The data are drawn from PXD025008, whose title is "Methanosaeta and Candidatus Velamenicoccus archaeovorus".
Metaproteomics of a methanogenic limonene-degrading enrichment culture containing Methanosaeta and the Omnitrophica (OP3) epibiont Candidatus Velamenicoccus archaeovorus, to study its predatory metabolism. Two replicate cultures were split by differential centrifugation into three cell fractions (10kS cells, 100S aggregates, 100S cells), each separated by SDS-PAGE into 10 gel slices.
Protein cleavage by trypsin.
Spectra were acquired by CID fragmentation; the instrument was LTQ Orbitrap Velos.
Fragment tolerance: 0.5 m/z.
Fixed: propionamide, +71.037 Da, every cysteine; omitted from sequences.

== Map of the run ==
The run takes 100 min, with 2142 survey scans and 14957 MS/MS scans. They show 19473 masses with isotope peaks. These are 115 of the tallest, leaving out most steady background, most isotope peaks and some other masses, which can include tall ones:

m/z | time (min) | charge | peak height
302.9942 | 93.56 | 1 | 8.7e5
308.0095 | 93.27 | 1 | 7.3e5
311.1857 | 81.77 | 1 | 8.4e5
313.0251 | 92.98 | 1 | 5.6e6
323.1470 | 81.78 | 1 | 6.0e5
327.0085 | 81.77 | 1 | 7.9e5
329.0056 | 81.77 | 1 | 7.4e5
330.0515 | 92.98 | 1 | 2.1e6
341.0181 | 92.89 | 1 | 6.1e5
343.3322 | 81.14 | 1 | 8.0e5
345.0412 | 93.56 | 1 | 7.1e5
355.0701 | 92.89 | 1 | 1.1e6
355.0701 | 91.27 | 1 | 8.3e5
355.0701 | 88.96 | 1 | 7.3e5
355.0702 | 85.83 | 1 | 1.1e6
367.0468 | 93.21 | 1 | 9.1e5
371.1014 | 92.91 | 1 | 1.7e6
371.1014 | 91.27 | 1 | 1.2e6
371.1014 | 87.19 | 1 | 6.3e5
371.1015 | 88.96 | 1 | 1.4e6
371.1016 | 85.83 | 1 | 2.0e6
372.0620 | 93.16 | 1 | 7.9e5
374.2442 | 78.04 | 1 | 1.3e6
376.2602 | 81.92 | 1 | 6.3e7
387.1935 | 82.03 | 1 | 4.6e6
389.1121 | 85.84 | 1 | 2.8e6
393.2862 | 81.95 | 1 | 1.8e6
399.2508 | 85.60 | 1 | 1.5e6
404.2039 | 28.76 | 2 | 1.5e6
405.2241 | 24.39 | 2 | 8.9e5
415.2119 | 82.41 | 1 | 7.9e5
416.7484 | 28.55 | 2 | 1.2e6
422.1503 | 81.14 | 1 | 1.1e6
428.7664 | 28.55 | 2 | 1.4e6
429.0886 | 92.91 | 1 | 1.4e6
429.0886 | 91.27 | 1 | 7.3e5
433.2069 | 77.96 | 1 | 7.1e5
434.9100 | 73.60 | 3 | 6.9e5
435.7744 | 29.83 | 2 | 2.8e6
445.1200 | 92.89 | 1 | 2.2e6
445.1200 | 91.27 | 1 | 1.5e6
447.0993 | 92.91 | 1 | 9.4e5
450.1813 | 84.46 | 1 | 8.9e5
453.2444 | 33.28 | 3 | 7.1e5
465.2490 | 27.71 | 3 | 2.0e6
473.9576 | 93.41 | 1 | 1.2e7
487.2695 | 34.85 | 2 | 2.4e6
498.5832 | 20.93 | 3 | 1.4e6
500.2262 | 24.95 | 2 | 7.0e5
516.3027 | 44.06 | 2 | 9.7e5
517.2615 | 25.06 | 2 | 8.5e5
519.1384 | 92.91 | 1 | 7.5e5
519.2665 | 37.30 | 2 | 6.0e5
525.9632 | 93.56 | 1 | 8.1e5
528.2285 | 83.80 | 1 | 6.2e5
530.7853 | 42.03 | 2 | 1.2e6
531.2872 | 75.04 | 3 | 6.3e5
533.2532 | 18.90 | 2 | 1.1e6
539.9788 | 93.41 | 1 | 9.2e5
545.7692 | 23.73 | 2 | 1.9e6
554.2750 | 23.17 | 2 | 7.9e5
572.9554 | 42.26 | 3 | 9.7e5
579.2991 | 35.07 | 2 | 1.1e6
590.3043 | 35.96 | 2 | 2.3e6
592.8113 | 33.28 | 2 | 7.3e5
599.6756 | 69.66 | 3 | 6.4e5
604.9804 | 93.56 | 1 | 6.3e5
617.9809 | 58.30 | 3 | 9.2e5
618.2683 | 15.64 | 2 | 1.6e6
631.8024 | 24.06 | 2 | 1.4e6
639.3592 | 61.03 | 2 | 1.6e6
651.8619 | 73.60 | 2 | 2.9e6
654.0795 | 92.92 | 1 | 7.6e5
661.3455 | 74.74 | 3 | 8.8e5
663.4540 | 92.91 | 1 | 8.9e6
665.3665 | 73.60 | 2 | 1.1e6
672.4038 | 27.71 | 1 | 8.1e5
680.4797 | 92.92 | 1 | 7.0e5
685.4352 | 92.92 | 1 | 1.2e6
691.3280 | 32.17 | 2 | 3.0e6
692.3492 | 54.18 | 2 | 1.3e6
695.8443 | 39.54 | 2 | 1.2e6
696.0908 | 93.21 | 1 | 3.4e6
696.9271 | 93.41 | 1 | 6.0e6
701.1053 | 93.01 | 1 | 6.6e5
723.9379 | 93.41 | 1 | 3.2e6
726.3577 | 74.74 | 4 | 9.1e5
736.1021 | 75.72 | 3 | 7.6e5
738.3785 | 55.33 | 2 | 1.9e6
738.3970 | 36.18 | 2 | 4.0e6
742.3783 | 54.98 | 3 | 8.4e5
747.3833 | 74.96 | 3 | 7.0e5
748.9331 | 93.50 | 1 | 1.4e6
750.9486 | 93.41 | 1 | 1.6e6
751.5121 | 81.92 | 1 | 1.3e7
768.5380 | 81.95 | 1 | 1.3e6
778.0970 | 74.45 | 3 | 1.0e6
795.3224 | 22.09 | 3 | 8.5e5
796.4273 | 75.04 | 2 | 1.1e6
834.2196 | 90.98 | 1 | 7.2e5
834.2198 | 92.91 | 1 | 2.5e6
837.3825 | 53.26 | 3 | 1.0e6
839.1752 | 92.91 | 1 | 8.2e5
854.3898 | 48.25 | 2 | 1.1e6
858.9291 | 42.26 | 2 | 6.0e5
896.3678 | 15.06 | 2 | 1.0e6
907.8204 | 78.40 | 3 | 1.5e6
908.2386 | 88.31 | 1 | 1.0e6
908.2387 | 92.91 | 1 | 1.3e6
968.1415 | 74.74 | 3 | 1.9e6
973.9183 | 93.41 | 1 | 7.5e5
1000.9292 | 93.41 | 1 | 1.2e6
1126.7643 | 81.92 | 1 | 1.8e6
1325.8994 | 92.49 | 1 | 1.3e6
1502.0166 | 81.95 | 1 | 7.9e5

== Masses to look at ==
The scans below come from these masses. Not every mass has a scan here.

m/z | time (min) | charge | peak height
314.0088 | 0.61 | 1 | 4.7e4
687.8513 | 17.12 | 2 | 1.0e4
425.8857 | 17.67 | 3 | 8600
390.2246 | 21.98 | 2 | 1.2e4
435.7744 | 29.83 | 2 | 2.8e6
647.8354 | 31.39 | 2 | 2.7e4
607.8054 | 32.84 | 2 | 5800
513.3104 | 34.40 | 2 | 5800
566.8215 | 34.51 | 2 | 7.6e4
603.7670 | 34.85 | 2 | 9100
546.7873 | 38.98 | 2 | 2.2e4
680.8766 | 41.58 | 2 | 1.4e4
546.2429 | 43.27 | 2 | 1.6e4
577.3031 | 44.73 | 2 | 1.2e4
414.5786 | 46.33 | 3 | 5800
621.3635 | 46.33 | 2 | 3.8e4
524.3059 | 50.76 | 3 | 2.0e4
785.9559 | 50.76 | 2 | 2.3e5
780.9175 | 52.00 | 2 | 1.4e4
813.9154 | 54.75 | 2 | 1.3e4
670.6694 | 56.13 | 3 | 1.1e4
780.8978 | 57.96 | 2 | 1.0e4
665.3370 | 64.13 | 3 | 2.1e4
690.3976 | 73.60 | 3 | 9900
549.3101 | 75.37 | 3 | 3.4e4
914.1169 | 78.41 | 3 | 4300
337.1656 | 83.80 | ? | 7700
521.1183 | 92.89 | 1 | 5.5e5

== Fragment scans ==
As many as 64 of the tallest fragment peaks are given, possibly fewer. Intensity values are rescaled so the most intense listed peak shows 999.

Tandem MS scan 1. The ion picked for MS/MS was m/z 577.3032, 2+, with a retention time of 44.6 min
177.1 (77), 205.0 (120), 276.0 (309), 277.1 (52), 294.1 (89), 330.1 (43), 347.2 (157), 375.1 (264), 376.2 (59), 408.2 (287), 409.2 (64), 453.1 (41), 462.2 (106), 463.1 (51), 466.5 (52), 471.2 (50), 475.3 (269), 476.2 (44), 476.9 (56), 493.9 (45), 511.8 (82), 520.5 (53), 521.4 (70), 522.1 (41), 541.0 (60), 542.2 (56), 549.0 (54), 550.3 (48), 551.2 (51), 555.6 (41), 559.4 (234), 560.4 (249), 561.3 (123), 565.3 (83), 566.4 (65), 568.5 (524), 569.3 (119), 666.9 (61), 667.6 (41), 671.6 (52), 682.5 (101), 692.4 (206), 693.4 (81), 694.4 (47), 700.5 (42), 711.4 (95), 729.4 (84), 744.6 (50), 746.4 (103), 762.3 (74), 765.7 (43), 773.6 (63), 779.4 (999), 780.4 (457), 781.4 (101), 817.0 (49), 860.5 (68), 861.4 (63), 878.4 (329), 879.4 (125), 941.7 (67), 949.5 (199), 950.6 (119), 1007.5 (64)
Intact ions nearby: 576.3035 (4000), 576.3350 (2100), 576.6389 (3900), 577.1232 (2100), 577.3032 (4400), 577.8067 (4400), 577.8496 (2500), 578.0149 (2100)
Peaks accounted for: 294.1 -> y2 +FK; 408.2 -> y3 +N; 521.4 -> y4 +I; 692.4 -> y6 +NG; 779.4 -> y7 +S; 878.4 -> y8 +V; 949.5 -> y9 +A; 475.3 -> y9(2+); 205.0 -> b2 +GF; 276.0 -> b3 +A; 375.1 -> b4 +V; 462.2 -> b5 +S; 746.4 -> b8 +NGI; 1007.5 -> b10 +NF; 762.3 -> y7-NH3; 177.1 -> a2; 347.2 -> a4; 568.5 -> prec-H2O(2+); 376.2 -> b4 M+1; 409.2 -> y3 M+1; 693.4 -> y6 M+1; 780.4 -> y7 M+1; 879.4 -> y8 M+1; 950.6 -> y9 M+1
Possible identities:
* GFAVSNGINFK (0.99)

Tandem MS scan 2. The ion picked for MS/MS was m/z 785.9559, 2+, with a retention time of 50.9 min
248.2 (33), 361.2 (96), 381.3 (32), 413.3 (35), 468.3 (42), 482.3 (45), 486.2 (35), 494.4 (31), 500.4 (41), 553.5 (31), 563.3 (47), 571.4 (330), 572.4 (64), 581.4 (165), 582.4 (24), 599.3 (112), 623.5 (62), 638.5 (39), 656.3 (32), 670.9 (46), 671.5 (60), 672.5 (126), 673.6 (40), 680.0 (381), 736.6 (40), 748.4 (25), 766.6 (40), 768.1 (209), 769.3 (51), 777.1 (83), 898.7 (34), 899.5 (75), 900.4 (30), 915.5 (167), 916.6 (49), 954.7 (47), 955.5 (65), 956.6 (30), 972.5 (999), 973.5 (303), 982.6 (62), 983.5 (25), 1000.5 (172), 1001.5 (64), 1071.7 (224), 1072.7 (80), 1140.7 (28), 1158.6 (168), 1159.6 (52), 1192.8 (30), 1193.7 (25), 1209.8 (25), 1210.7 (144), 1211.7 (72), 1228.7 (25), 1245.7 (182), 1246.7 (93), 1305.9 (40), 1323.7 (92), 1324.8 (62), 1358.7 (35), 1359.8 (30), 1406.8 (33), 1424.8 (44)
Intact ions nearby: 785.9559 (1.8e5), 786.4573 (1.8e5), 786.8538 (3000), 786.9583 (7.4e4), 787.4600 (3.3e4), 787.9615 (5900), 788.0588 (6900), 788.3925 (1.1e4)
Peaks accounted for: 248.2 -> y2 +TK; 361.2 -> y3 +L; 571.4 -> y5 +PI; 672.5 -> y6 +T; 915.5 -> y8 +QD; 972.5 -> y9 +G; 1071.7 -> y10 +V; 1158.6 -> y11 +S; 1245.7 -> y12 +S; 623.5 -> y12(2+); 1358.7 -> y13 +L; 680.0 -> y13(2+); 736.6 -> y14(2+) +L; 413.3 -> b4; 500.4 -> b5 +S; 599.3 -> b6 +V; 656.3 -> b7 +G; 899.5 -> b9 +QD; 1000.5 -> b10 +T; 1210.7 -> b12 +PI; 1323.7 -> b13 +L; 1424.8 -> b14 +T; 955.5 -> y9-NH3; 1228.7 -> y12-NH3; 482.3 -> b5-H2O; 581.4 -> b6-H2O; 638.5 -> b7-H2O; 766.6 -> b8-H2O; 982.6 -> b10-H2O; 1192.8 -> b12-H2O; 1305.9 -> b13-H2O; 1406.8 -> b14-H2O; 777.1 -> prec-H2O(2+); 572.4 -> y5 M+1; 582.4 -> b6-H2O M+1; 673.6 -> y6 M+1; 900.4 -> b9 M+1; 916.6 -> y8 M+1; 956.6 -> y9-NH3 M+1; 973.5 -> y9 M+1; 1001.5 -> b10 M+1; 1072.7 -> y10 M+1; 1159.6 -> y11 M+1; 1211.7 -> b12 M+1; 1246.7 -> y12 M+1; 1324.8 -> b13 M+1; 1359.8 -> y13 M+1
Possible identities:
* VLLSSVGQDTPILTK (0.99)

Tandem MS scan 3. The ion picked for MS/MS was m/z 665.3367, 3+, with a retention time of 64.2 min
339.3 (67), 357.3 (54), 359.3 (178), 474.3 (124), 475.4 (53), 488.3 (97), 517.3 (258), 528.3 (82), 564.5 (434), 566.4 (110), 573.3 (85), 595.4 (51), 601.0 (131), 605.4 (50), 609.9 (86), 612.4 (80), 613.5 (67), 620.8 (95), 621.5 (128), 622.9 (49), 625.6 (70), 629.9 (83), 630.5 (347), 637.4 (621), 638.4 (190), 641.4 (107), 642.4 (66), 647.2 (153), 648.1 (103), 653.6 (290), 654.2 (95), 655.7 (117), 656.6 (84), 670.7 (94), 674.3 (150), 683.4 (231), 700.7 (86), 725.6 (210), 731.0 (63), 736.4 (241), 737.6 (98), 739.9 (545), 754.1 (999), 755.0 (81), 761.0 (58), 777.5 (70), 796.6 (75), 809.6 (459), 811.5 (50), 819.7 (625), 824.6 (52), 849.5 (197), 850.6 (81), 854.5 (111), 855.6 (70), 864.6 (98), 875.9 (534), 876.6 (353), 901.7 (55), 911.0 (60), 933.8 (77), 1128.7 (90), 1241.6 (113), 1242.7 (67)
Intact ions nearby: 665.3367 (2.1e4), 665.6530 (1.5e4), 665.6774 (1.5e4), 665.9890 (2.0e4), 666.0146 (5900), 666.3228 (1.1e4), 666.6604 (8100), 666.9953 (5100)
Peaks accounted for: 359.3 -> y3 +IAR; 474.3 -> y4 +D; 637.4 -> y5 +Y; 736.4 -> y6 +V; 849.5 -> y7 +L; 625.6 -> y10(2+) +RED; 725.6 -> y12(2+) +IS; 754.1 -> y13(2+) +G; 819.7 -> y14(2+) +M; 875.9 -> y15(2+) +L; 933.8 -> y16(2+) +D; 622.9 -> y16(3+); 357.3 -> b3 +QDL; 488.3 -> b4 +M; 573.3 -> b10(2+); 629.9 -> b11(2+) +L; 761.0 -> b13(2+) +VY; 339.3 -> b3-H2O; 528.3 -> b5-NH3; 641.4 -> b6-NH3; 564.5 -> b10-H2O(2+); 1241.6 -> b11-NH3; 620.8 -> b11-H2O(2+); 809.6 -> b14-H2O(2+); 517.3 -> a5; 475.4 -> y4 M+1; 638.4 -> y5 M+1; 737.6 -> y6 M+1; 850.6 -> y7 M+1; 1242.7 -> b11-NH3 M+1
Possible identities:
* QDLMGISREDLVYDIAR (0.99)

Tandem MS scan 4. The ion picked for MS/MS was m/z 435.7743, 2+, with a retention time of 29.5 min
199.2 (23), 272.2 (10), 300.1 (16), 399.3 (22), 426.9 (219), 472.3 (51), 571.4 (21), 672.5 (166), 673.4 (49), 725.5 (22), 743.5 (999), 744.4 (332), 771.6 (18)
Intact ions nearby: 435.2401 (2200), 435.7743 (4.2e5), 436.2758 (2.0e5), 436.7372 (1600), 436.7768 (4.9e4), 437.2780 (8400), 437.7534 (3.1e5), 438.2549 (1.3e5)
Peaks accounted for: none made
Possible identities: unknown

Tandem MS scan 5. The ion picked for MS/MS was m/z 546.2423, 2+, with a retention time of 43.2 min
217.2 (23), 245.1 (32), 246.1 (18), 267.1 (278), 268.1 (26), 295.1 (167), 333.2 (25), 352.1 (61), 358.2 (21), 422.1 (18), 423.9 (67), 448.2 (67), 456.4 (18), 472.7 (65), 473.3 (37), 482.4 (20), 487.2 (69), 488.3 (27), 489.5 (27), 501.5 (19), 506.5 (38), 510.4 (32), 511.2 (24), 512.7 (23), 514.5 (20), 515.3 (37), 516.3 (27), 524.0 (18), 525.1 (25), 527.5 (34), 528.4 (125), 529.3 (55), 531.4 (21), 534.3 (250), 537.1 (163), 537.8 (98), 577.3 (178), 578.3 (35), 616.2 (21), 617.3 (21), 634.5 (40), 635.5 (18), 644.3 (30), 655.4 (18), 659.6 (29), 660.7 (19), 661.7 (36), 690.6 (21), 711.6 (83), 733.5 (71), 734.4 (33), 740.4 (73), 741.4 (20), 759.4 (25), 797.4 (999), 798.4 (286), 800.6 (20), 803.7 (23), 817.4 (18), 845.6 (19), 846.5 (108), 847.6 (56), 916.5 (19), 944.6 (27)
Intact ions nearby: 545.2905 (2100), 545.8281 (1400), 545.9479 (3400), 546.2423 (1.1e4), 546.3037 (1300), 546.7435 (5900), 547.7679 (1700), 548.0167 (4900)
Peaks accounted for: 333.2 -> y3 +TGR; 448.2 -> y4 +D; 577.3 -> y5 +E; 740.4 -> y6 +Y; 797.4 -> y7 +G; 295.1 -> b2 +FF; 352.1 -> b3 +G; 515.3 -> b4 +Y; 644.3 -> b5 +E; 759.4 -> b6 +D; 267.1 -> a2; 537.1 -> prec-H2O(2+); 578.3 -> y5 M+1; 798.4 -> y7 M+1
Possible identities:
* FFGYEDTGR (0.99)

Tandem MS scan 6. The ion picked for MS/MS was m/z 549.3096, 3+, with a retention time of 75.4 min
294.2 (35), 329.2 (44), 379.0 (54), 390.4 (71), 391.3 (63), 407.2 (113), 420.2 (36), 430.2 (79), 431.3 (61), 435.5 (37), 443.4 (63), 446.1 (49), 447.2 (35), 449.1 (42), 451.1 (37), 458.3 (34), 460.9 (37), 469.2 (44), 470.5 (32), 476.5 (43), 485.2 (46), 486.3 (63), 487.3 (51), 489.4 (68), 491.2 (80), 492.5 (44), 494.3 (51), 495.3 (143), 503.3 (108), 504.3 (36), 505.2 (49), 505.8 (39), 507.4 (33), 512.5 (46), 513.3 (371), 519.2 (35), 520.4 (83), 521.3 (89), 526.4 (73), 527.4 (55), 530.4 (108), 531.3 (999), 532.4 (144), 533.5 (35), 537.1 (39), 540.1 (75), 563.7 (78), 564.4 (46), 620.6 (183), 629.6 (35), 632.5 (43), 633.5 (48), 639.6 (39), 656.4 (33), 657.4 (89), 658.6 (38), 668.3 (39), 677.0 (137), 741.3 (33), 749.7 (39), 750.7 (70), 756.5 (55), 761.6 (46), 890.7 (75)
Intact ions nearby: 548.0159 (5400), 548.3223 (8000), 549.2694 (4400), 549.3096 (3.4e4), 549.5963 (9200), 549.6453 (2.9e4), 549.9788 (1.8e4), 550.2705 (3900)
Peaks accounted for: 294.2 -> y2 +FK; 407.2 -> y3 +L; 520.4 -> y4 +L; 633.5 -> y5 +L; 761.6 -> y6 +Q; 890.7 -> y7 +E; 495.3 -> y8(2+) +V; 657.4 -> b6; 756.5 -> b7 +V; 620.6 -> b11(2+); 677.0 -> b12(2+) +L; 503.3 -> y4-NH3; 504.3 -> y4-NH3 M+1; 658.6 -> b6 M+1
Possible identities:
* QSAQEIVEQLLLFK (0.99)

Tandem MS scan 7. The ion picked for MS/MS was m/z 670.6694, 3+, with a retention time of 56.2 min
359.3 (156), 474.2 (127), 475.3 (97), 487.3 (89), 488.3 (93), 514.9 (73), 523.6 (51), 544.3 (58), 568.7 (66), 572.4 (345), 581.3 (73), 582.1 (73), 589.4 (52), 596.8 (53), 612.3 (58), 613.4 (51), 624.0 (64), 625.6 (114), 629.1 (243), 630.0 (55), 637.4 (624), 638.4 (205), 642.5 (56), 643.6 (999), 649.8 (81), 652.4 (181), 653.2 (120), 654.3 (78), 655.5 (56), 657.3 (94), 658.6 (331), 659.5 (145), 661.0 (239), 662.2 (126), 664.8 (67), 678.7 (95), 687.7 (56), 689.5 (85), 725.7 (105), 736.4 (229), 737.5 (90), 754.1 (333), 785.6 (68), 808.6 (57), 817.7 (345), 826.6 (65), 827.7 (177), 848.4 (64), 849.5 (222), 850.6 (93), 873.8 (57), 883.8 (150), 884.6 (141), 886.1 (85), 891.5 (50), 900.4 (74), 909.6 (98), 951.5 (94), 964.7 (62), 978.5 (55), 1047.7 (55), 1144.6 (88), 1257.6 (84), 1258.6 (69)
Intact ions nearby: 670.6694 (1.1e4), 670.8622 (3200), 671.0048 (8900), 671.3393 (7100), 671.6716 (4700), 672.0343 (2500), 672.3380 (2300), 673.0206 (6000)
Relative to scan 3, the neutral mass is about 16.00 Da heavier. The peaks in common include that scan's y3, y5, y6, y7, y10(2+), y12(2+) and y13(2+). Shifted by that mass, divided by the ion's charge: that scan's b10(2+) to 581.3, y14(2+) to 827.7.
Peaks accounted for: 359.3 -> y3 +IAR; 637.4 -> y5 +YD; 736.4 -> y6 +V; 849.5 -> y7 +L; 964.7 -> y8 +D; 625.6 -> y10(2+) +RE; 725.7 -> y12(2+) +IS; 754.1 -> y13(2+) +G; 827.7 -> y14(2+) +M(ox); 581.3 -> b10(2+); 826.6 -> b14(2+); 487.3 -> b4-NH3; 544.3 -> b5-NH3; 657.3 -> b6-NH3; 900.4 -> b8-NH3; 514.9 -> b9-H2O(2+); 572.4 -> b10-H2O(2+); 1257.6 -> b11-NH3; 629.1 -> b11-H2O(2+); 817.7 -> b14-H2O(2+); 909.6 -> b16-H2O(2+); 638.4 -> y5 M+1; 737.5 -> y6 M+1; 850.6 -> y7 M+1; 1258.6 -> b11-NH3 M+1
Possible identities:
* QDLM(ox)GISREDLVYDIAR (0.99)

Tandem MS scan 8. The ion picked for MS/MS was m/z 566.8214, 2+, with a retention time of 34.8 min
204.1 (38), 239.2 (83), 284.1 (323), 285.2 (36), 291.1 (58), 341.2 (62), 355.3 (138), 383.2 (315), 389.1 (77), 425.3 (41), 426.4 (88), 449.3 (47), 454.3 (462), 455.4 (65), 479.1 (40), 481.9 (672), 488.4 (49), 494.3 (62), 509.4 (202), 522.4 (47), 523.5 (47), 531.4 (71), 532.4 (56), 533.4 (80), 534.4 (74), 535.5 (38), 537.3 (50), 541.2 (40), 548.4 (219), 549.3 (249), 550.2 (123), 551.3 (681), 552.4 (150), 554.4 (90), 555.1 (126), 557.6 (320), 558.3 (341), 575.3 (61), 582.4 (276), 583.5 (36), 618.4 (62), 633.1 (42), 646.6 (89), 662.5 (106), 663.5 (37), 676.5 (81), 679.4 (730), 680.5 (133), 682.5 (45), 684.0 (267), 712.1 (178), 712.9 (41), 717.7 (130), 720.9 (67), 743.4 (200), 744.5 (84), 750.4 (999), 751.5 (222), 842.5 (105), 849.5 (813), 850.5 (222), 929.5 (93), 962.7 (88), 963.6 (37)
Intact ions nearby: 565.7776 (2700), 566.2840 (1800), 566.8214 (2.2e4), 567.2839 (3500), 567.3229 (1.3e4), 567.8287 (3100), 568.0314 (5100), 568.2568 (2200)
Peaks accounted for: 204.1 -> y2 +GK; 291.1 -> y3 +S; 551.3 -> y5 +PY; 679.4 -> y6 +Q; 750.4 -> y7 +A; 849.5 -> y8 +V; 425.3 -> y8(2+); 962.7 -> y9 +I; 481.9 -> y9(2+); 284.1 -> b3 +GLI; 383.2 -> b4 +V; 582.4 -> b6 +AQ; 842.5 -> b8 +PY; 929.5 -> b9 +S; 355.3 -> a4; 554.4 -> a6; 454.3 -> y4 or b5; 557.6 -> prec-H2O(2+); 552.4 -> y5 M+1; 583.5 -> b6 M+1; 680.5 -> y6 M+1; 751.5 -> y7 M+1; 850.5 -> y8 M+1; 963.6 -> y9 M+1
Possible identities:
* GLIVAQPYSGK (0.99)

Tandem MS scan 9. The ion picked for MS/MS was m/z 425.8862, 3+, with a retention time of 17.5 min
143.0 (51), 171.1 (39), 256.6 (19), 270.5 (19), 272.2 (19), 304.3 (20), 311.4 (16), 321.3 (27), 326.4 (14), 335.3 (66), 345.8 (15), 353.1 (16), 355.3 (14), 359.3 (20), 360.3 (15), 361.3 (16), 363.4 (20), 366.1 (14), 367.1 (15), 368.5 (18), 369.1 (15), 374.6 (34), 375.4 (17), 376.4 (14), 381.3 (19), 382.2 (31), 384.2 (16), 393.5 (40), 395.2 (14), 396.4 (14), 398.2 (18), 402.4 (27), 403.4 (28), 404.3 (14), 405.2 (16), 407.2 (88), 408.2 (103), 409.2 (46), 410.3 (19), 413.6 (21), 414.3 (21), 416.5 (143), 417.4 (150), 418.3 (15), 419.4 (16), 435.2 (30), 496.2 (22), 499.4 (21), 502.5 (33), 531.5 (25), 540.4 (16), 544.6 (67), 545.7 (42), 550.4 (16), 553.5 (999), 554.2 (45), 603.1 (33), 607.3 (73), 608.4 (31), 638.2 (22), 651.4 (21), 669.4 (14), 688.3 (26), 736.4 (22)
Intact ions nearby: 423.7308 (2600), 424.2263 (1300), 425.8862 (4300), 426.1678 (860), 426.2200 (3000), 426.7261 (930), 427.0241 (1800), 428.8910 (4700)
Peaks accounted for: 435.2 -> y3 +YPR; 607.3 -> y5 +GD; 304.3 -> y5(2+); 736.4 -> y6 +E; 553.5 -> y9(2+) +NRV; 171.1 -> b2 +AV; 335.3 -> b6(2+); 417.4 -> y3-H2O; 418.3 -> y3-H2O M+1; 608.4 -> y5 M+1
Possible identities:
* AVNRVEGDYPR (0.99)

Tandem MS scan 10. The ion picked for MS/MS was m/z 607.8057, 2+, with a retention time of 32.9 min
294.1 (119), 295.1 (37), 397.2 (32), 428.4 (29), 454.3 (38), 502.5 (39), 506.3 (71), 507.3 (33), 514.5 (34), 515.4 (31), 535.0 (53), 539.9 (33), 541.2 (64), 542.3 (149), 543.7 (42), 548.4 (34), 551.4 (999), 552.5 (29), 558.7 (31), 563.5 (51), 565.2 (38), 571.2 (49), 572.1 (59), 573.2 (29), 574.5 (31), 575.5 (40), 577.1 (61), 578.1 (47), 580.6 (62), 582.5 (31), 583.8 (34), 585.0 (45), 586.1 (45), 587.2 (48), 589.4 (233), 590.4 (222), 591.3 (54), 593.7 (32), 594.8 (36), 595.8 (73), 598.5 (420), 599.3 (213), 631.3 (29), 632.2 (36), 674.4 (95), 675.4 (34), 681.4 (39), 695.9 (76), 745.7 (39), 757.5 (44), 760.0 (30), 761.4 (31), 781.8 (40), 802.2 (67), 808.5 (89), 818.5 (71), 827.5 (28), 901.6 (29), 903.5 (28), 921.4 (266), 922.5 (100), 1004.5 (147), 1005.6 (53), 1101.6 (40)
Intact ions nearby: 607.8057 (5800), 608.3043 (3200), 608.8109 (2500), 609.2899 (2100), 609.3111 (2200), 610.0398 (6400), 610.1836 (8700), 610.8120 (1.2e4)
Peaks accounted for: 294.1 -> y2 +FK; 506.3 -> y4 +PD; 674.4 -> y6 +PA; 761.4 -> y7 +S; 818.5 -> y8 +G; 1004.5 -> y10 +GE; 1101.6 -> y11 +P; 551.4 -> y11(2+); 397.2 -> b4; 454.3 -> b5 +G; 921.4 -> b10; 542.3 -> y11-H2O(2+); 903.5 -> b10-H2O; 681.4 -> a8; 598.5 -> prec-H2O(2+); 675.4 -> y6 M+1; 922.5 -> b10 M+1; 1005.6 -> y10 M+1
Possible identities:
* IPGEGSPAPDFK (0.99)

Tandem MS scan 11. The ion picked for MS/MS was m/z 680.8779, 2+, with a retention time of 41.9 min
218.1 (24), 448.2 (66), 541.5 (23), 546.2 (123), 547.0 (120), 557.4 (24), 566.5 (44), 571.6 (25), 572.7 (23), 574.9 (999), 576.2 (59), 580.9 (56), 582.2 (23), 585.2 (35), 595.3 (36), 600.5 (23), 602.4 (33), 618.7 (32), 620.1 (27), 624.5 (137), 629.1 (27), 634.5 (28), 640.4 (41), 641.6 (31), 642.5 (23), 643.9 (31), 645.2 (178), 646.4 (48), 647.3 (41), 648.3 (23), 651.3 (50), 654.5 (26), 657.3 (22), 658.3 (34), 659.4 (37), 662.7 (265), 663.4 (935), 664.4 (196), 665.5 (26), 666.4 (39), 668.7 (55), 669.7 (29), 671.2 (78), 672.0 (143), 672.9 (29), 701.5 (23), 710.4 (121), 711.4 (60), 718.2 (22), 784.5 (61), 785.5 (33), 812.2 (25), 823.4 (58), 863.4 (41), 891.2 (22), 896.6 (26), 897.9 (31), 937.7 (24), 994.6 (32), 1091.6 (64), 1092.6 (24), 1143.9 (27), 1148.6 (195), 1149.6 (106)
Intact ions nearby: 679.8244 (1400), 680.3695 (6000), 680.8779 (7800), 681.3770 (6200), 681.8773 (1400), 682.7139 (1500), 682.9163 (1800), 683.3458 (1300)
Peaks accounted for: 218.1 -> y2 +AK; 448.2 -> y4 +TE; 710.4 -> y6 +YV; 823.4 -> y7 +L; 994.6 -> y9 +GN; 1091.6 -> y10 +P; 546.2 -> y10(2+); 1148.6 -> y11 +G; 574.9 -> y11(2+); 624.5 -> y12(2+) +V; 651.3 -> b7; 672.0 -> prec-H2O(2+); 711.4 -> y6 M+1; 1092.6 -> y10 M+1; 1149.6 -> y11 M+1
Possible identities:
* IVGPGNLYVTEAK (0.99)

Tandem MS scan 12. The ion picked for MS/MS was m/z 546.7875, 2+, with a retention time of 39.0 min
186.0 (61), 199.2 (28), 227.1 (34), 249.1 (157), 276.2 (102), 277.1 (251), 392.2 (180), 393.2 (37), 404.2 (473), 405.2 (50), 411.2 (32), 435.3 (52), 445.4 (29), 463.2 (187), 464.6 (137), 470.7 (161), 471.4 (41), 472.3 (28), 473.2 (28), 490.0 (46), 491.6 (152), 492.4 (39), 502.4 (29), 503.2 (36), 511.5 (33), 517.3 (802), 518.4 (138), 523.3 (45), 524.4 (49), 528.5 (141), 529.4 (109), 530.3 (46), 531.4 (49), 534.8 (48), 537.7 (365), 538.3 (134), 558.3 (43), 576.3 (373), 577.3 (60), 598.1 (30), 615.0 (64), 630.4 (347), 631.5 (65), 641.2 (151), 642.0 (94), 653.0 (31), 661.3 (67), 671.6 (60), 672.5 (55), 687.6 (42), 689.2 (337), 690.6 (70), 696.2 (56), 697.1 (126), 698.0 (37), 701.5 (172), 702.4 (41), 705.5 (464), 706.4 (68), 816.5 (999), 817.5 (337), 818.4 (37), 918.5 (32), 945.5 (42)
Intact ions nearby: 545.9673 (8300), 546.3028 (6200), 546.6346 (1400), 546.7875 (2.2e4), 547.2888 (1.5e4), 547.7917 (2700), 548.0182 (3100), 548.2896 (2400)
Peaks accounted for: 276.2 -> y2 +TR; 404.2 -> y3 +Q; 517.3 -> y4 +I; 630.4 -> y5 +L; 701.5 -> y6 +A; 816.5 -> y7 +D; 945.5 -> y8 +E; 277.1 -> b2 +FE; 392.2 -> b3 +D; 463.2 -> b4 +A; 576.3 -> b5 +L; 689.2 -> b6 +I; 918.5 -> b8 +QT; 558.3 -> b5-H2O; 249.1 -> a2; 661.3 -> a6; 537.7 -> prec-H2O(2+); 393.2 -> b3 M+1; 405.2 -> y3 M+1; 518.4 -> y4 M+1; 577.3 -> b5 M+1; 631.5 -> y5 M+1; 702.4 -> y6 M+1
Possible identities:
* FEDALIQTR (0.99)

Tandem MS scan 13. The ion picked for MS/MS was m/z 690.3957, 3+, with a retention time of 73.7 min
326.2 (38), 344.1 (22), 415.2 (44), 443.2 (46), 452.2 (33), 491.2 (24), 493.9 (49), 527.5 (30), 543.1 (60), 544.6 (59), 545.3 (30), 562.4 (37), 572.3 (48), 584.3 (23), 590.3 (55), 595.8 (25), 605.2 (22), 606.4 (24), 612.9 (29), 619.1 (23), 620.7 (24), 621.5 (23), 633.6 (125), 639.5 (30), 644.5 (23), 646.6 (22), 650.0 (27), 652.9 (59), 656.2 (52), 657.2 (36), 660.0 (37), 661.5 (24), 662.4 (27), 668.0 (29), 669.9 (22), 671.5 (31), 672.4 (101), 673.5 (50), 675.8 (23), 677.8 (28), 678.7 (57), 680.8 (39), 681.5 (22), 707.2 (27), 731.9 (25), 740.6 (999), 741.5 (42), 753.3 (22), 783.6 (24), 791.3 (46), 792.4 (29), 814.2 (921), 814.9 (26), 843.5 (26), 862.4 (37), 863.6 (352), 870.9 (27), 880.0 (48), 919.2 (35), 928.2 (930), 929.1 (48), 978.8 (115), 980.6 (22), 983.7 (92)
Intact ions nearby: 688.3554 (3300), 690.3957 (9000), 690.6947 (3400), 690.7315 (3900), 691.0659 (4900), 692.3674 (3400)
Peaks accounted for: 672.4 -> y5; 740.6 -> y14(2+); 814.2 -> y15(2+) +F; 863.6 -> y16(2+) +V; 928.2 -> y17(2+) +E; 978.8 -> y18(2+) +T; 344.1 -> b3 +ITE; 443.2 -> b4 +V; 590.3 -> b5 +F; 673.5 -> y5 M+1
Possible identities:
* ITEVFPAAADIGLVEVLRR (0.99)

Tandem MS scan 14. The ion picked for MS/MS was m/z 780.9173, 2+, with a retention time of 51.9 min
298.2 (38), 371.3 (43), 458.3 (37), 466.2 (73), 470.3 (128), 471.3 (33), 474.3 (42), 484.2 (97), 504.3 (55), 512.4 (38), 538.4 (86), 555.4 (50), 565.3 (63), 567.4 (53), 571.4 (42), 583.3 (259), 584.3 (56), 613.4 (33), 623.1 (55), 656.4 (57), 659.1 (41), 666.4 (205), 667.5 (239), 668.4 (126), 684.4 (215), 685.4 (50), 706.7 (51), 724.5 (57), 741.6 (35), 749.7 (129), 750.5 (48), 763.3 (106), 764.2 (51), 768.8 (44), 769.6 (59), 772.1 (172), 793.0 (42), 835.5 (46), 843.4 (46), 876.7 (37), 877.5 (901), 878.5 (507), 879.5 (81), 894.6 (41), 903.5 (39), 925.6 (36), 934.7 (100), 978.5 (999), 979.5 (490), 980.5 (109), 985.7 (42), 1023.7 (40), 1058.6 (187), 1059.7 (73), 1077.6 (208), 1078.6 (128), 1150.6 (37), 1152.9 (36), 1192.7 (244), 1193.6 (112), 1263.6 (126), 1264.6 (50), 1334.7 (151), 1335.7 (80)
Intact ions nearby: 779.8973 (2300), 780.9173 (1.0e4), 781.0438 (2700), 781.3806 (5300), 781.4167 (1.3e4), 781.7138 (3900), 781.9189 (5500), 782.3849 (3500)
Peaks accounted for: 538.4 -> y4; 877.5 -> y7 +PIE; 978.5 -> y8 +T; 1077.6 -> y9 +V; 1192.7 -> y10 +D; 1263.6 -> y11 +A; 1334.7 -> y12 +A; 724.5 -> y13(2+) +L; 298.2 -> b3 +ILA; 484.2 -> b5 +AD; 583.3 -> b6 +V; 684.4 -> b7 +T; 894.6 -> b9 +PI; 1023.7 -> b10 +E; 466.2 -> b5-H2O; 666.4 -> b7-H2O; 876.7 -> b9-H2O; 555.4 -> a6; 656.4 -> a7; 772.1 -> prec-H2O(2+); 584.3 -> b6 M+1; 685.4 -> b7 M+1; 878.5 -> y7 M+1; 979.5 -> y8 M+1; 1078.6 -> y9 M+1; 1193.6 -> y10 M+1; 1264.6 -> y11 M+1; 1335.7 -> y12 M+1
Possible identities:
* ILAADVTPIEEAYR (0.99)

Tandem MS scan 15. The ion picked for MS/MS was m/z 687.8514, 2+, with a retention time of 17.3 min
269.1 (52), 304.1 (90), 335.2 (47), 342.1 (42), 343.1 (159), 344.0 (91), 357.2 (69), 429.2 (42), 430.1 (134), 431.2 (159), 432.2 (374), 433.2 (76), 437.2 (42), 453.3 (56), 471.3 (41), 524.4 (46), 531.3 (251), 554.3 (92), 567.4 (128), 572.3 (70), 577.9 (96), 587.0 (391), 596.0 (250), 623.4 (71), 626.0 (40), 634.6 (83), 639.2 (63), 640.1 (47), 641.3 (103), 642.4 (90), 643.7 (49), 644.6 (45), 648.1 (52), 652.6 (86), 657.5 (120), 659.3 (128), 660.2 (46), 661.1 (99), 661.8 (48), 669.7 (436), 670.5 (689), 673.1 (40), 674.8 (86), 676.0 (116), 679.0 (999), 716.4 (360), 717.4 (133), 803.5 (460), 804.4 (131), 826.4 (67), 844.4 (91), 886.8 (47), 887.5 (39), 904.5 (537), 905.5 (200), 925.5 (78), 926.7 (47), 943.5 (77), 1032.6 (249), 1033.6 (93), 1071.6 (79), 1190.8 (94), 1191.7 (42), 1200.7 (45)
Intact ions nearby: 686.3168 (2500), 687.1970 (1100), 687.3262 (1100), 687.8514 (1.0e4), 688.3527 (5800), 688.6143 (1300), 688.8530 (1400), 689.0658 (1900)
Peaks accounted for: 304.1 -> y2 +ER; 432.2 -> y3 +Q; 531.3 -> y4 +V; 716.4 -> y6 +GQ; 803.5 -> y7 +S; 904.5 -> y8 +T; 1032.6 -> y9 +Q; 567.4 -> y10(2+) +T; 596.0 -> y11(2+) +G; 652.6 -> y12(2+) +L; 343.1 -> b4; 471.3 -> b5 +Q; 572.3 -> b6 +T; 844.4 -> b9 +SGQ; 943.5 -> b10 +V; 1071.6 -> b11 +Q; 1200.7 -> b12 +E; 887.5 -> y8-NH3; 587.0 -> y11-H2O(2+); 453.3 -> b5-H2O; 554.3 -> b6-H2O; 826.4 -> b9-H2O; 925.5 -> b10-H2O; 641.3 -> b7-H2O or y5-H2O; 659.3 -> y5 or b7; 679.0 -> prec-H2O(2+); 433.2 -> y3 M+1; 717.4 -> y6 M+1; 804.4 -> y7 M+1; 905.5 -> y8 M+1; 926.7 -> b10-H2O M+1; 1033.6 -> y9 M+1
Possible identities:
* ALGTQTSGQVQER (0.99)

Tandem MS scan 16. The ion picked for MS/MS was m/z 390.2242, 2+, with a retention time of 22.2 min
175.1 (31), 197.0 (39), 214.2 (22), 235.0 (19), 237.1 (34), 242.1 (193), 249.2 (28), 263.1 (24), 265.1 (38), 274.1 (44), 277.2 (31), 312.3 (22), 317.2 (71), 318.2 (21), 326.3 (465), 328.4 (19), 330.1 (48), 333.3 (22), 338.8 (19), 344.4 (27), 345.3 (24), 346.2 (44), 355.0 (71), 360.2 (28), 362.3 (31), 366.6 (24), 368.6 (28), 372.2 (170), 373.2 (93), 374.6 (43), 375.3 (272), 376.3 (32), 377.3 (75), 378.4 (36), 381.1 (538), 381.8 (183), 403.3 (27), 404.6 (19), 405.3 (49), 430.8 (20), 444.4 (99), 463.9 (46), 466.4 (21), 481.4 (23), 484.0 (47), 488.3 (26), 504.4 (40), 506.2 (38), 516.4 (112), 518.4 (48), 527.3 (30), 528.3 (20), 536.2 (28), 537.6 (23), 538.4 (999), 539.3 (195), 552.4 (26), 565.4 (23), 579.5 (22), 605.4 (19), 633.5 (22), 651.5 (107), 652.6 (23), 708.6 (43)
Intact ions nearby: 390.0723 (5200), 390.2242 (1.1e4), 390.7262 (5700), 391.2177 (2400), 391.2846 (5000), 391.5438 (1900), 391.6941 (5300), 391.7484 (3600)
Peaks accounted for: 175.1 -> y1 +R; 375.3 -> y3 +TV; 538.4 -> y4 +Y; 651.5 -> y5 +I; 326.3 -> y5(2+); 242.1 -> b3 +AGI; 405.3 -> b4 +Y; 605.4 -> b6 +TV; 633.5 -> y5-H2O; 488.3 -> b5-H2O; 214.2 -> a3; 381.1 -> prec-H2O(2+); 376.3 -> y3 M+1; 539.3 -> y4 M+1; 652.6 -> y5 M+1
Possible identities:
* AGIYTVR (0.99)

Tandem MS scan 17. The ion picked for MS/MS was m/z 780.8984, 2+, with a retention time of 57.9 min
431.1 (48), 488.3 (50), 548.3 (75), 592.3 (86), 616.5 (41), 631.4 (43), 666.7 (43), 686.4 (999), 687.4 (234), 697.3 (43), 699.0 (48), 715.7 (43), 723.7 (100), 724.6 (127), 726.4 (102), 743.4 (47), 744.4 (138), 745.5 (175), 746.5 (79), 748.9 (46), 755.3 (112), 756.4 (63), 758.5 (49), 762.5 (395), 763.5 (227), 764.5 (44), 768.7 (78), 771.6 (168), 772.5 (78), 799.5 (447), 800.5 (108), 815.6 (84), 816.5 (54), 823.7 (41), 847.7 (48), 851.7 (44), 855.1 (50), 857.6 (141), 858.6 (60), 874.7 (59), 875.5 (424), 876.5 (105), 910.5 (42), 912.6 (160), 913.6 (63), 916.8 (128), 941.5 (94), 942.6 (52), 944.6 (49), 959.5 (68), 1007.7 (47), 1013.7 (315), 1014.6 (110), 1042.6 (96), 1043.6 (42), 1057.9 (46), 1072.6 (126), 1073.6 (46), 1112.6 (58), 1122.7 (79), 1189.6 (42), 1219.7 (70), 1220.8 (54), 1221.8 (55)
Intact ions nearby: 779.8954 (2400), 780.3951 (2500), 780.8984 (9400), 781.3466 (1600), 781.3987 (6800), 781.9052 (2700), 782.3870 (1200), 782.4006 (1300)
Peaks accounted for: 686.4 -> y7; 799.5 -> y8 +I; 912.6 -> y9 +L; 1013.7 -> y10 +T; 1112.6 -> y11 +V; 548.3 -> b5; 762.5 -> b7 +TL; 875.5 -> b8 +I; 631.4 -> b6-H2O; 744.4 -> b7-H2O; 857.6 -> b8-H2O; 687.4 -> y7 M+1; 763.5 -> b7 M+1; 800.5 -> y8 M+1; 858.6 -> b8-H2O M+1; 876.5 -> b8 M+1; 913.6 -> y9 M+1; 1014.6 -> y10 M+1
Possible identities:
* EGFDVTLIPDNAAAK (0.90)

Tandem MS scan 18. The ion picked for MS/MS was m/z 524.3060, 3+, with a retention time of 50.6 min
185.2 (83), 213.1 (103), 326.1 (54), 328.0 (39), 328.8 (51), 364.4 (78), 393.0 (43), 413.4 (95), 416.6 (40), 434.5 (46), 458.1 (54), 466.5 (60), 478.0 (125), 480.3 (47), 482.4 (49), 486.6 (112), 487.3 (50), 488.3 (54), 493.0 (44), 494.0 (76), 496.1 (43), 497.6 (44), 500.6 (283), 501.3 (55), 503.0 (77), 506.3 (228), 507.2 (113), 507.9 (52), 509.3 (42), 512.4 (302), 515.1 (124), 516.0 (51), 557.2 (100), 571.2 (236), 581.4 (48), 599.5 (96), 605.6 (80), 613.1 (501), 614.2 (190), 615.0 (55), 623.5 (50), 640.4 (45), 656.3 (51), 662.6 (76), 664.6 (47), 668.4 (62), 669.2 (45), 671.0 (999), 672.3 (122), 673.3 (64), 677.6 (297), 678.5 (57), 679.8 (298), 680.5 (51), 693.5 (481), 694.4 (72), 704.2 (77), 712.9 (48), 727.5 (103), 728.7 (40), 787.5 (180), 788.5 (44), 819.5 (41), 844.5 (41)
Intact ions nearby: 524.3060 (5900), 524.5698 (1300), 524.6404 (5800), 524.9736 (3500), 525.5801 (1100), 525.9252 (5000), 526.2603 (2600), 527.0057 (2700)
Same neutral mass as scan 2, at another charge and at about the same time. The peaks in common include that scan's b4, b6, b7, y6, y12(2+) and y13(2+).
Peaks accounted for: 672.3 -> y6; 787.5 -> y7 +D; 486.6 -> y9(2+) +GQ; 623.5 -> y12(2+) +SSV; 679.8 -> y13(2+) +L; 213.1 -> b2 +VL; 326.1 -> b3 +L; 413.4 -> b4 +S; 599.5 -> b6 +SV; 656.3 -> b7 +G; 478.0 -> y9-H2O(2+); 671.0 -> y13-H2O(2+); 727.5 -> y14-H2O(2+); 581.4 -> b6-H2O; 185.2 -> a2; 500.6 -> b10(2+) or b5; 673.3 -> y6 M+1; 788.5 -> y7 M+1
Possible identities:
* VLLSSVGQDTPILTK (0.99)

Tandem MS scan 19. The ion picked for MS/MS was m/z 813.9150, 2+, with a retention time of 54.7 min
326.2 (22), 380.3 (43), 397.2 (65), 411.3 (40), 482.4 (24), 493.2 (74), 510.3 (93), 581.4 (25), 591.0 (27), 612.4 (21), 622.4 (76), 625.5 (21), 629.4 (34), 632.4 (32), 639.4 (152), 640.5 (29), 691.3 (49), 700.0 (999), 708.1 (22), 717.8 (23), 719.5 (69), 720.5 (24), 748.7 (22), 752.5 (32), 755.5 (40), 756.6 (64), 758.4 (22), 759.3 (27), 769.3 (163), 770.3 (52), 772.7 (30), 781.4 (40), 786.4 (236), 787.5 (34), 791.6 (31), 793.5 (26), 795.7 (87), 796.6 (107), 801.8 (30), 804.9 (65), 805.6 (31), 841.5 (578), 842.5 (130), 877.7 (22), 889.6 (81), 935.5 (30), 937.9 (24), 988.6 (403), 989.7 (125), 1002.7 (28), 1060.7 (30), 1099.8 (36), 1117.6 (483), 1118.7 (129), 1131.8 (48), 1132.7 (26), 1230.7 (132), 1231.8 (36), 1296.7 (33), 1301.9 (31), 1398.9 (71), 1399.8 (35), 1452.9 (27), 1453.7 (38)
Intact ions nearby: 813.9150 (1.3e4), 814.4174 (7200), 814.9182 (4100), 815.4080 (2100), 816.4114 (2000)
Peaks accounted for: 629.4 -> y6; 841.5 -> y8 +PD; 988.6 -> y9 +F; 1117.6 -> y10 +E; 1230.7 -> y11 +I; 1398.9 -> y13 +PA; 700.0 -> y13(2+); 326.2 -> b3 +NNP; 397.2 -> b4 +A; 510.3 -> b5 +I; 639.4 -> b6 +E; 786.4 -> b7 +F; 1296.7 -> b12; 1452.9 -> b14 +GV; 612.4 -> y6-NH3; 380.3 -> b4-NH3; 493.2 -> b5-NH3; 622.4 -> b6-NH3; 769.3 -> b7-NH3; 482.4 -> a5; 804.9 -> prec-H2O(2+); 640.5 -> b6 M+1; 770.3 -> b7-NH3 M+1; 787.5 -> b7 M+1; 842.5 -> y8 M+1; 989.7 -> y9 M+1; 1118.7 -> y10 M+1; 1231.8 -> y11 M+1; 1399.8 -> y13 M+1
Possible identities:
* NNPAIEFPDNALGVR (0.99)

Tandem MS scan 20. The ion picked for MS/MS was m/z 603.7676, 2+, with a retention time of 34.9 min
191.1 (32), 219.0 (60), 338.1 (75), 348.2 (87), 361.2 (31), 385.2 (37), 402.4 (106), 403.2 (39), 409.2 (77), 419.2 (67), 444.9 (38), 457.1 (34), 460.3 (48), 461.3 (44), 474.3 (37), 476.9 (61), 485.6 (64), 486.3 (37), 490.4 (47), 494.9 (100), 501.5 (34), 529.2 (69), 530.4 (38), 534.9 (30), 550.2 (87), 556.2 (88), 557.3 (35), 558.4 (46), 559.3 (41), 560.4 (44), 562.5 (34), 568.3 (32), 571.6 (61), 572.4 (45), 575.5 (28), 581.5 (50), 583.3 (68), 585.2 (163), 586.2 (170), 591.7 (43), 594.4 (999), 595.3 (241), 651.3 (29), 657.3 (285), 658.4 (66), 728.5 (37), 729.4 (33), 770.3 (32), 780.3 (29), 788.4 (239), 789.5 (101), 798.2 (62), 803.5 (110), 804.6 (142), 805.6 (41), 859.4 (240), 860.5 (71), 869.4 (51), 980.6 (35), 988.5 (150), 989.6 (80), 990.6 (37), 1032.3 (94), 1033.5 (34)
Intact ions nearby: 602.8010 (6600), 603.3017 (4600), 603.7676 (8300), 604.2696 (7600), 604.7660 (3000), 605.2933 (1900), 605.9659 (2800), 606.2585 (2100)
Peaks accounted for: 338.1 -> y2 +YR; 409.2 -> y3 +A; 556.2 -> y4 +M(ox); 657.3 -> y5 +T; 788.4 -> y6 +M; 859.4 -> y7 +A; 988.5 -> y8 +E; 494.9 -> y8(2+); 219.0 -> b2 +FA; 348.2 -> b3 +E; 419.2 -> b4 +A; 550.2 -> b5 +M; 651.3 -> b6 +T; 798.2 -> b7 +M(ox); 869.4 -> b8 +A; 1032.3 -> b9 +Y; 780.3 -> b7-H2O; 191.1 -> a2; 594.4 -> prec-H2O(2+); 557.3 -> y4 M+1; 658.4 -> y5 M+1; 789.5 -> y6 M+1; 860.5 -> y7 M+1; 989.6 -> y8 M+1; 1033.5 -> b9 M+1
Possible identities:
* FAEAMTM(ox)AYR (0.99)

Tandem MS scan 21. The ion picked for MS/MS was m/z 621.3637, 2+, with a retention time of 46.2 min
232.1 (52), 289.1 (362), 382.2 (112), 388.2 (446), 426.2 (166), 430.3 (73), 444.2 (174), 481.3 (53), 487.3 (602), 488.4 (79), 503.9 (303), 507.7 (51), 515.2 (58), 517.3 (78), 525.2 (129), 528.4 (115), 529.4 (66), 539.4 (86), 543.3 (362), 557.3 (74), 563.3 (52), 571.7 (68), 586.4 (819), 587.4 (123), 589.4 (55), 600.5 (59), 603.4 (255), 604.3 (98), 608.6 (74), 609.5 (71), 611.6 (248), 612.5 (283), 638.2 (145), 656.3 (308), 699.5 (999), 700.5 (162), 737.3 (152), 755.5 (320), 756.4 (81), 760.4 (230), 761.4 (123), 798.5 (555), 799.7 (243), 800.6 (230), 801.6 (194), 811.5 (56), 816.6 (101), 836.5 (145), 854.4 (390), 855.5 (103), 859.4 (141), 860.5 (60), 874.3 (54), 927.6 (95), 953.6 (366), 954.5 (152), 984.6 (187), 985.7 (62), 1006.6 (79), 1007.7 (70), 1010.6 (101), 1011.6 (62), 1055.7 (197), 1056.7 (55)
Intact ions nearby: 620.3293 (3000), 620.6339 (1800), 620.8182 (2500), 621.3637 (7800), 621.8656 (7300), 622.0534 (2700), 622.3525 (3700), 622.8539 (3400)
Peaks accounted for: 232.1 -> y2 +GR; 289.1 -> y3 +G; 388.2 -> y4 +V; 487.3 -> y5 +V; 586.4 -> y6 +V; 699.5 -> y7 +I; 798.5 -> y8 +V; 927.6 -> y9 +E; 984.6 -> y10 +G; 1055.7 -> y11 +A; 528.4 -> y11(2+); 444.2 -> b5; 543.3 -> b6 +V; 656.3 -> b7 +I; 755.5 -> b8 +V; 854.4 -> b9 +V; 953.6 -> b10 +V; 1010.6 -> b11 +G; 426.2 -> b5-H2O; 525.2 -> b6-H2O; 836.5 -> b9-H2O; 515.2 -> a6; 612.5 -> prec-H2O(2+); 488.4 -> y5 M+1; 587.4 -> y6 M+1; 700.5 -> y7 M+1; 756.4 -> b8 M+1; 799.7 -> y8 M+1; 855.5 -> b9 M+1; 954.5 -> b10 M+1; 985.7 -> y10 M+1; 1011.6 -> b11 M+1; 1056.7 -> y11 M+1
Possible identities:
* VSAGEVIVVVGGR (0.99)

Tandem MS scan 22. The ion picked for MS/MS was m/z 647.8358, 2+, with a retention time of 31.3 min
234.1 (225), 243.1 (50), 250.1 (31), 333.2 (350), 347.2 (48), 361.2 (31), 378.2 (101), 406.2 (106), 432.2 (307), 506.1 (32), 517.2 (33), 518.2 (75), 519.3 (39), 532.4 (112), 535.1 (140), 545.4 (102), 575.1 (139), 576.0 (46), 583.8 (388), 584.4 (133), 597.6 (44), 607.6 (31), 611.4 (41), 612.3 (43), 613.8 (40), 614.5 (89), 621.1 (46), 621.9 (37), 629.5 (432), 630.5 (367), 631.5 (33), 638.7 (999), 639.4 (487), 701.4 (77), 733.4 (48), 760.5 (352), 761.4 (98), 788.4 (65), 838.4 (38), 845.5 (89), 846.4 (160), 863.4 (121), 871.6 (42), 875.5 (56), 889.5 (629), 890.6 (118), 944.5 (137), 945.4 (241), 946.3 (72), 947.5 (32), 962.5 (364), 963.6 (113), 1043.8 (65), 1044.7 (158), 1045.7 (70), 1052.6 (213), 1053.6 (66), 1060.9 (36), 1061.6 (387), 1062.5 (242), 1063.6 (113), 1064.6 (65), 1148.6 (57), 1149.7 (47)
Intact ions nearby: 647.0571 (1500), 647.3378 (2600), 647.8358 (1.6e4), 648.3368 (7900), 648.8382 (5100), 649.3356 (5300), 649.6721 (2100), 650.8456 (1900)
Peaks accounted for: 234.1 -> y2 +SK; 333.2 -> y3 +V; 432.2 -> y4 +V; 545.4 -> y5 +L; 760.5 -> y7 +NT; 889.5 -> y8 +E; 1052.6 -> y9 +Y; 583.8 -> y10(2+) +N; 243.1 -> b3 +GAN; 406.2 -> b4 +Y; 535.1 -> b5 +E; 863.4 -> b8 +NTL; 962.5 -> b9 +V; 1061.6 -> b10 +V; 871.6 -> y8-H2O; 517.2 -> b5-H2O; 518.2 -> b5-NH3; 733.4 -> b7-NH3; 846.4 -> b8-NH3; 944.5 -> b9-H2O; 945.4 -> b9-NH3; 378.2 -> a4; 638.7 -> prec-H2O(2+); 761.4 -> y7 M+1; 890.6 -> y8 M+1; 946.3 -> b9-NH3 M+1; 963.6 -> b9 M+1; 1053.6 -> y9 M+1; 1062.5 -> b10 M+1
Possible identities:
* GANYENTLVVSK (0.99)

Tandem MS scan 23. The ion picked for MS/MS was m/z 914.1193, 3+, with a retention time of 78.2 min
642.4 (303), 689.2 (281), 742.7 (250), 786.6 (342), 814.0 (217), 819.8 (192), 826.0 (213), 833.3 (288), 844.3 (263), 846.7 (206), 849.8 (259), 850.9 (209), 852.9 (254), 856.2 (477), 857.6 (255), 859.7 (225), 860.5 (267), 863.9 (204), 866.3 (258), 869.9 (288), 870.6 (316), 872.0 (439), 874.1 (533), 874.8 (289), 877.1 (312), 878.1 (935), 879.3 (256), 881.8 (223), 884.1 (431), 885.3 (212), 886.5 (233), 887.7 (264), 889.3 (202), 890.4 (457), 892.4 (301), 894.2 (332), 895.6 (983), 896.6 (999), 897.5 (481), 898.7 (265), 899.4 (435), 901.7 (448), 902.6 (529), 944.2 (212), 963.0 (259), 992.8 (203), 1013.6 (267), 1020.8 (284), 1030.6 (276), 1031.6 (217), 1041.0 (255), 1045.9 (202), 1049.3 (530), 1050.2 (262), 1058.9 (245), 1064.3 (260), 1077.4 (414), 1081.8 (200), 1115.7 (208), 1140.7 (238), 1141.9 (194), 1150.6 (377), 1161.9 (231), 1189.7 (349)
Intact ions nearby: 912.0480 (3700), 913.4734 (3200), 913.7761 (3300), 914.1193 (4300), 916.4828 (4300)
Peaks accounted for: none made
Possible identities: no confident match

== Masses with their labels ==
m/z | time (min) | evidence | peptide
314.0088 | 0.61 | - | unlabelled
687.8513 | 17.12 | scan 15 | ALGTQTSGQVQER
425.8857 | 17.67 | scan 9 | AVNRVEGDYPR
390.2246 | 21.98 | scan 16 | AGIYTVR
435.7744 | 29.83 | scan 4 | unlabelled
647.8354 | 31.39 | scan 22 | GANYENTLVVSK
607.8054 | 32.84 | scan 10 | IPGEGSPAPDFK
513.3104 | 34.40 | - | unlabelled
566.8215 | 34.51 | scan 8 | GLIVAQPYSGK
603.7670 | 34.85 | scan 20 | FAEAMTM(ox)AYR
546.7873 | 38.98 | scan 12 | FEDALIQTR
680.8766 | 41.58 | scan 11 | IVGPGNLYVTEAK
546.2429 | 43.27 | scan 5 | FFGYEDTGR
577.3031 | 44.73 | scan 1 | GFAVSNGINFK
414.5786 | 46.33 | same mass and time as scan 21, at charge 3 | VSAGEVIVVVGGR
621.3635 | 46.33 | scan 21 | VSAGEVIVVVGGR
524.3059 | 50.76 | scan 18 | VLLSSVGQDTPILTK
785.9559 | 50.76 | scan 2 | VLLSSVGQDTPILTK
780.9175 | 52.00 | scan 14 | ILAADVTPIEEAYR
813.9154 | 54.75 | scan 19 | NNPAIEFPDNALGVR
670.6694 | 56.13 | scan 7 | QDLM(ox)GISREDLVYDIAR
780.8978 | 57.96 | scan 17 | EGFDVTLIPDNAAAK
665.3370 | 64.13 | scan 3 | QDLMGISREDLVYDIAR
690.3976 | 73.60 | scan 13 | ITEVFPAAADIGLVEVLRR
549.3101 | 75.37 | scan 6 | QSAQEIVEQLLLFK
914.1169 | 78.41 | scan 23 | unlabelled
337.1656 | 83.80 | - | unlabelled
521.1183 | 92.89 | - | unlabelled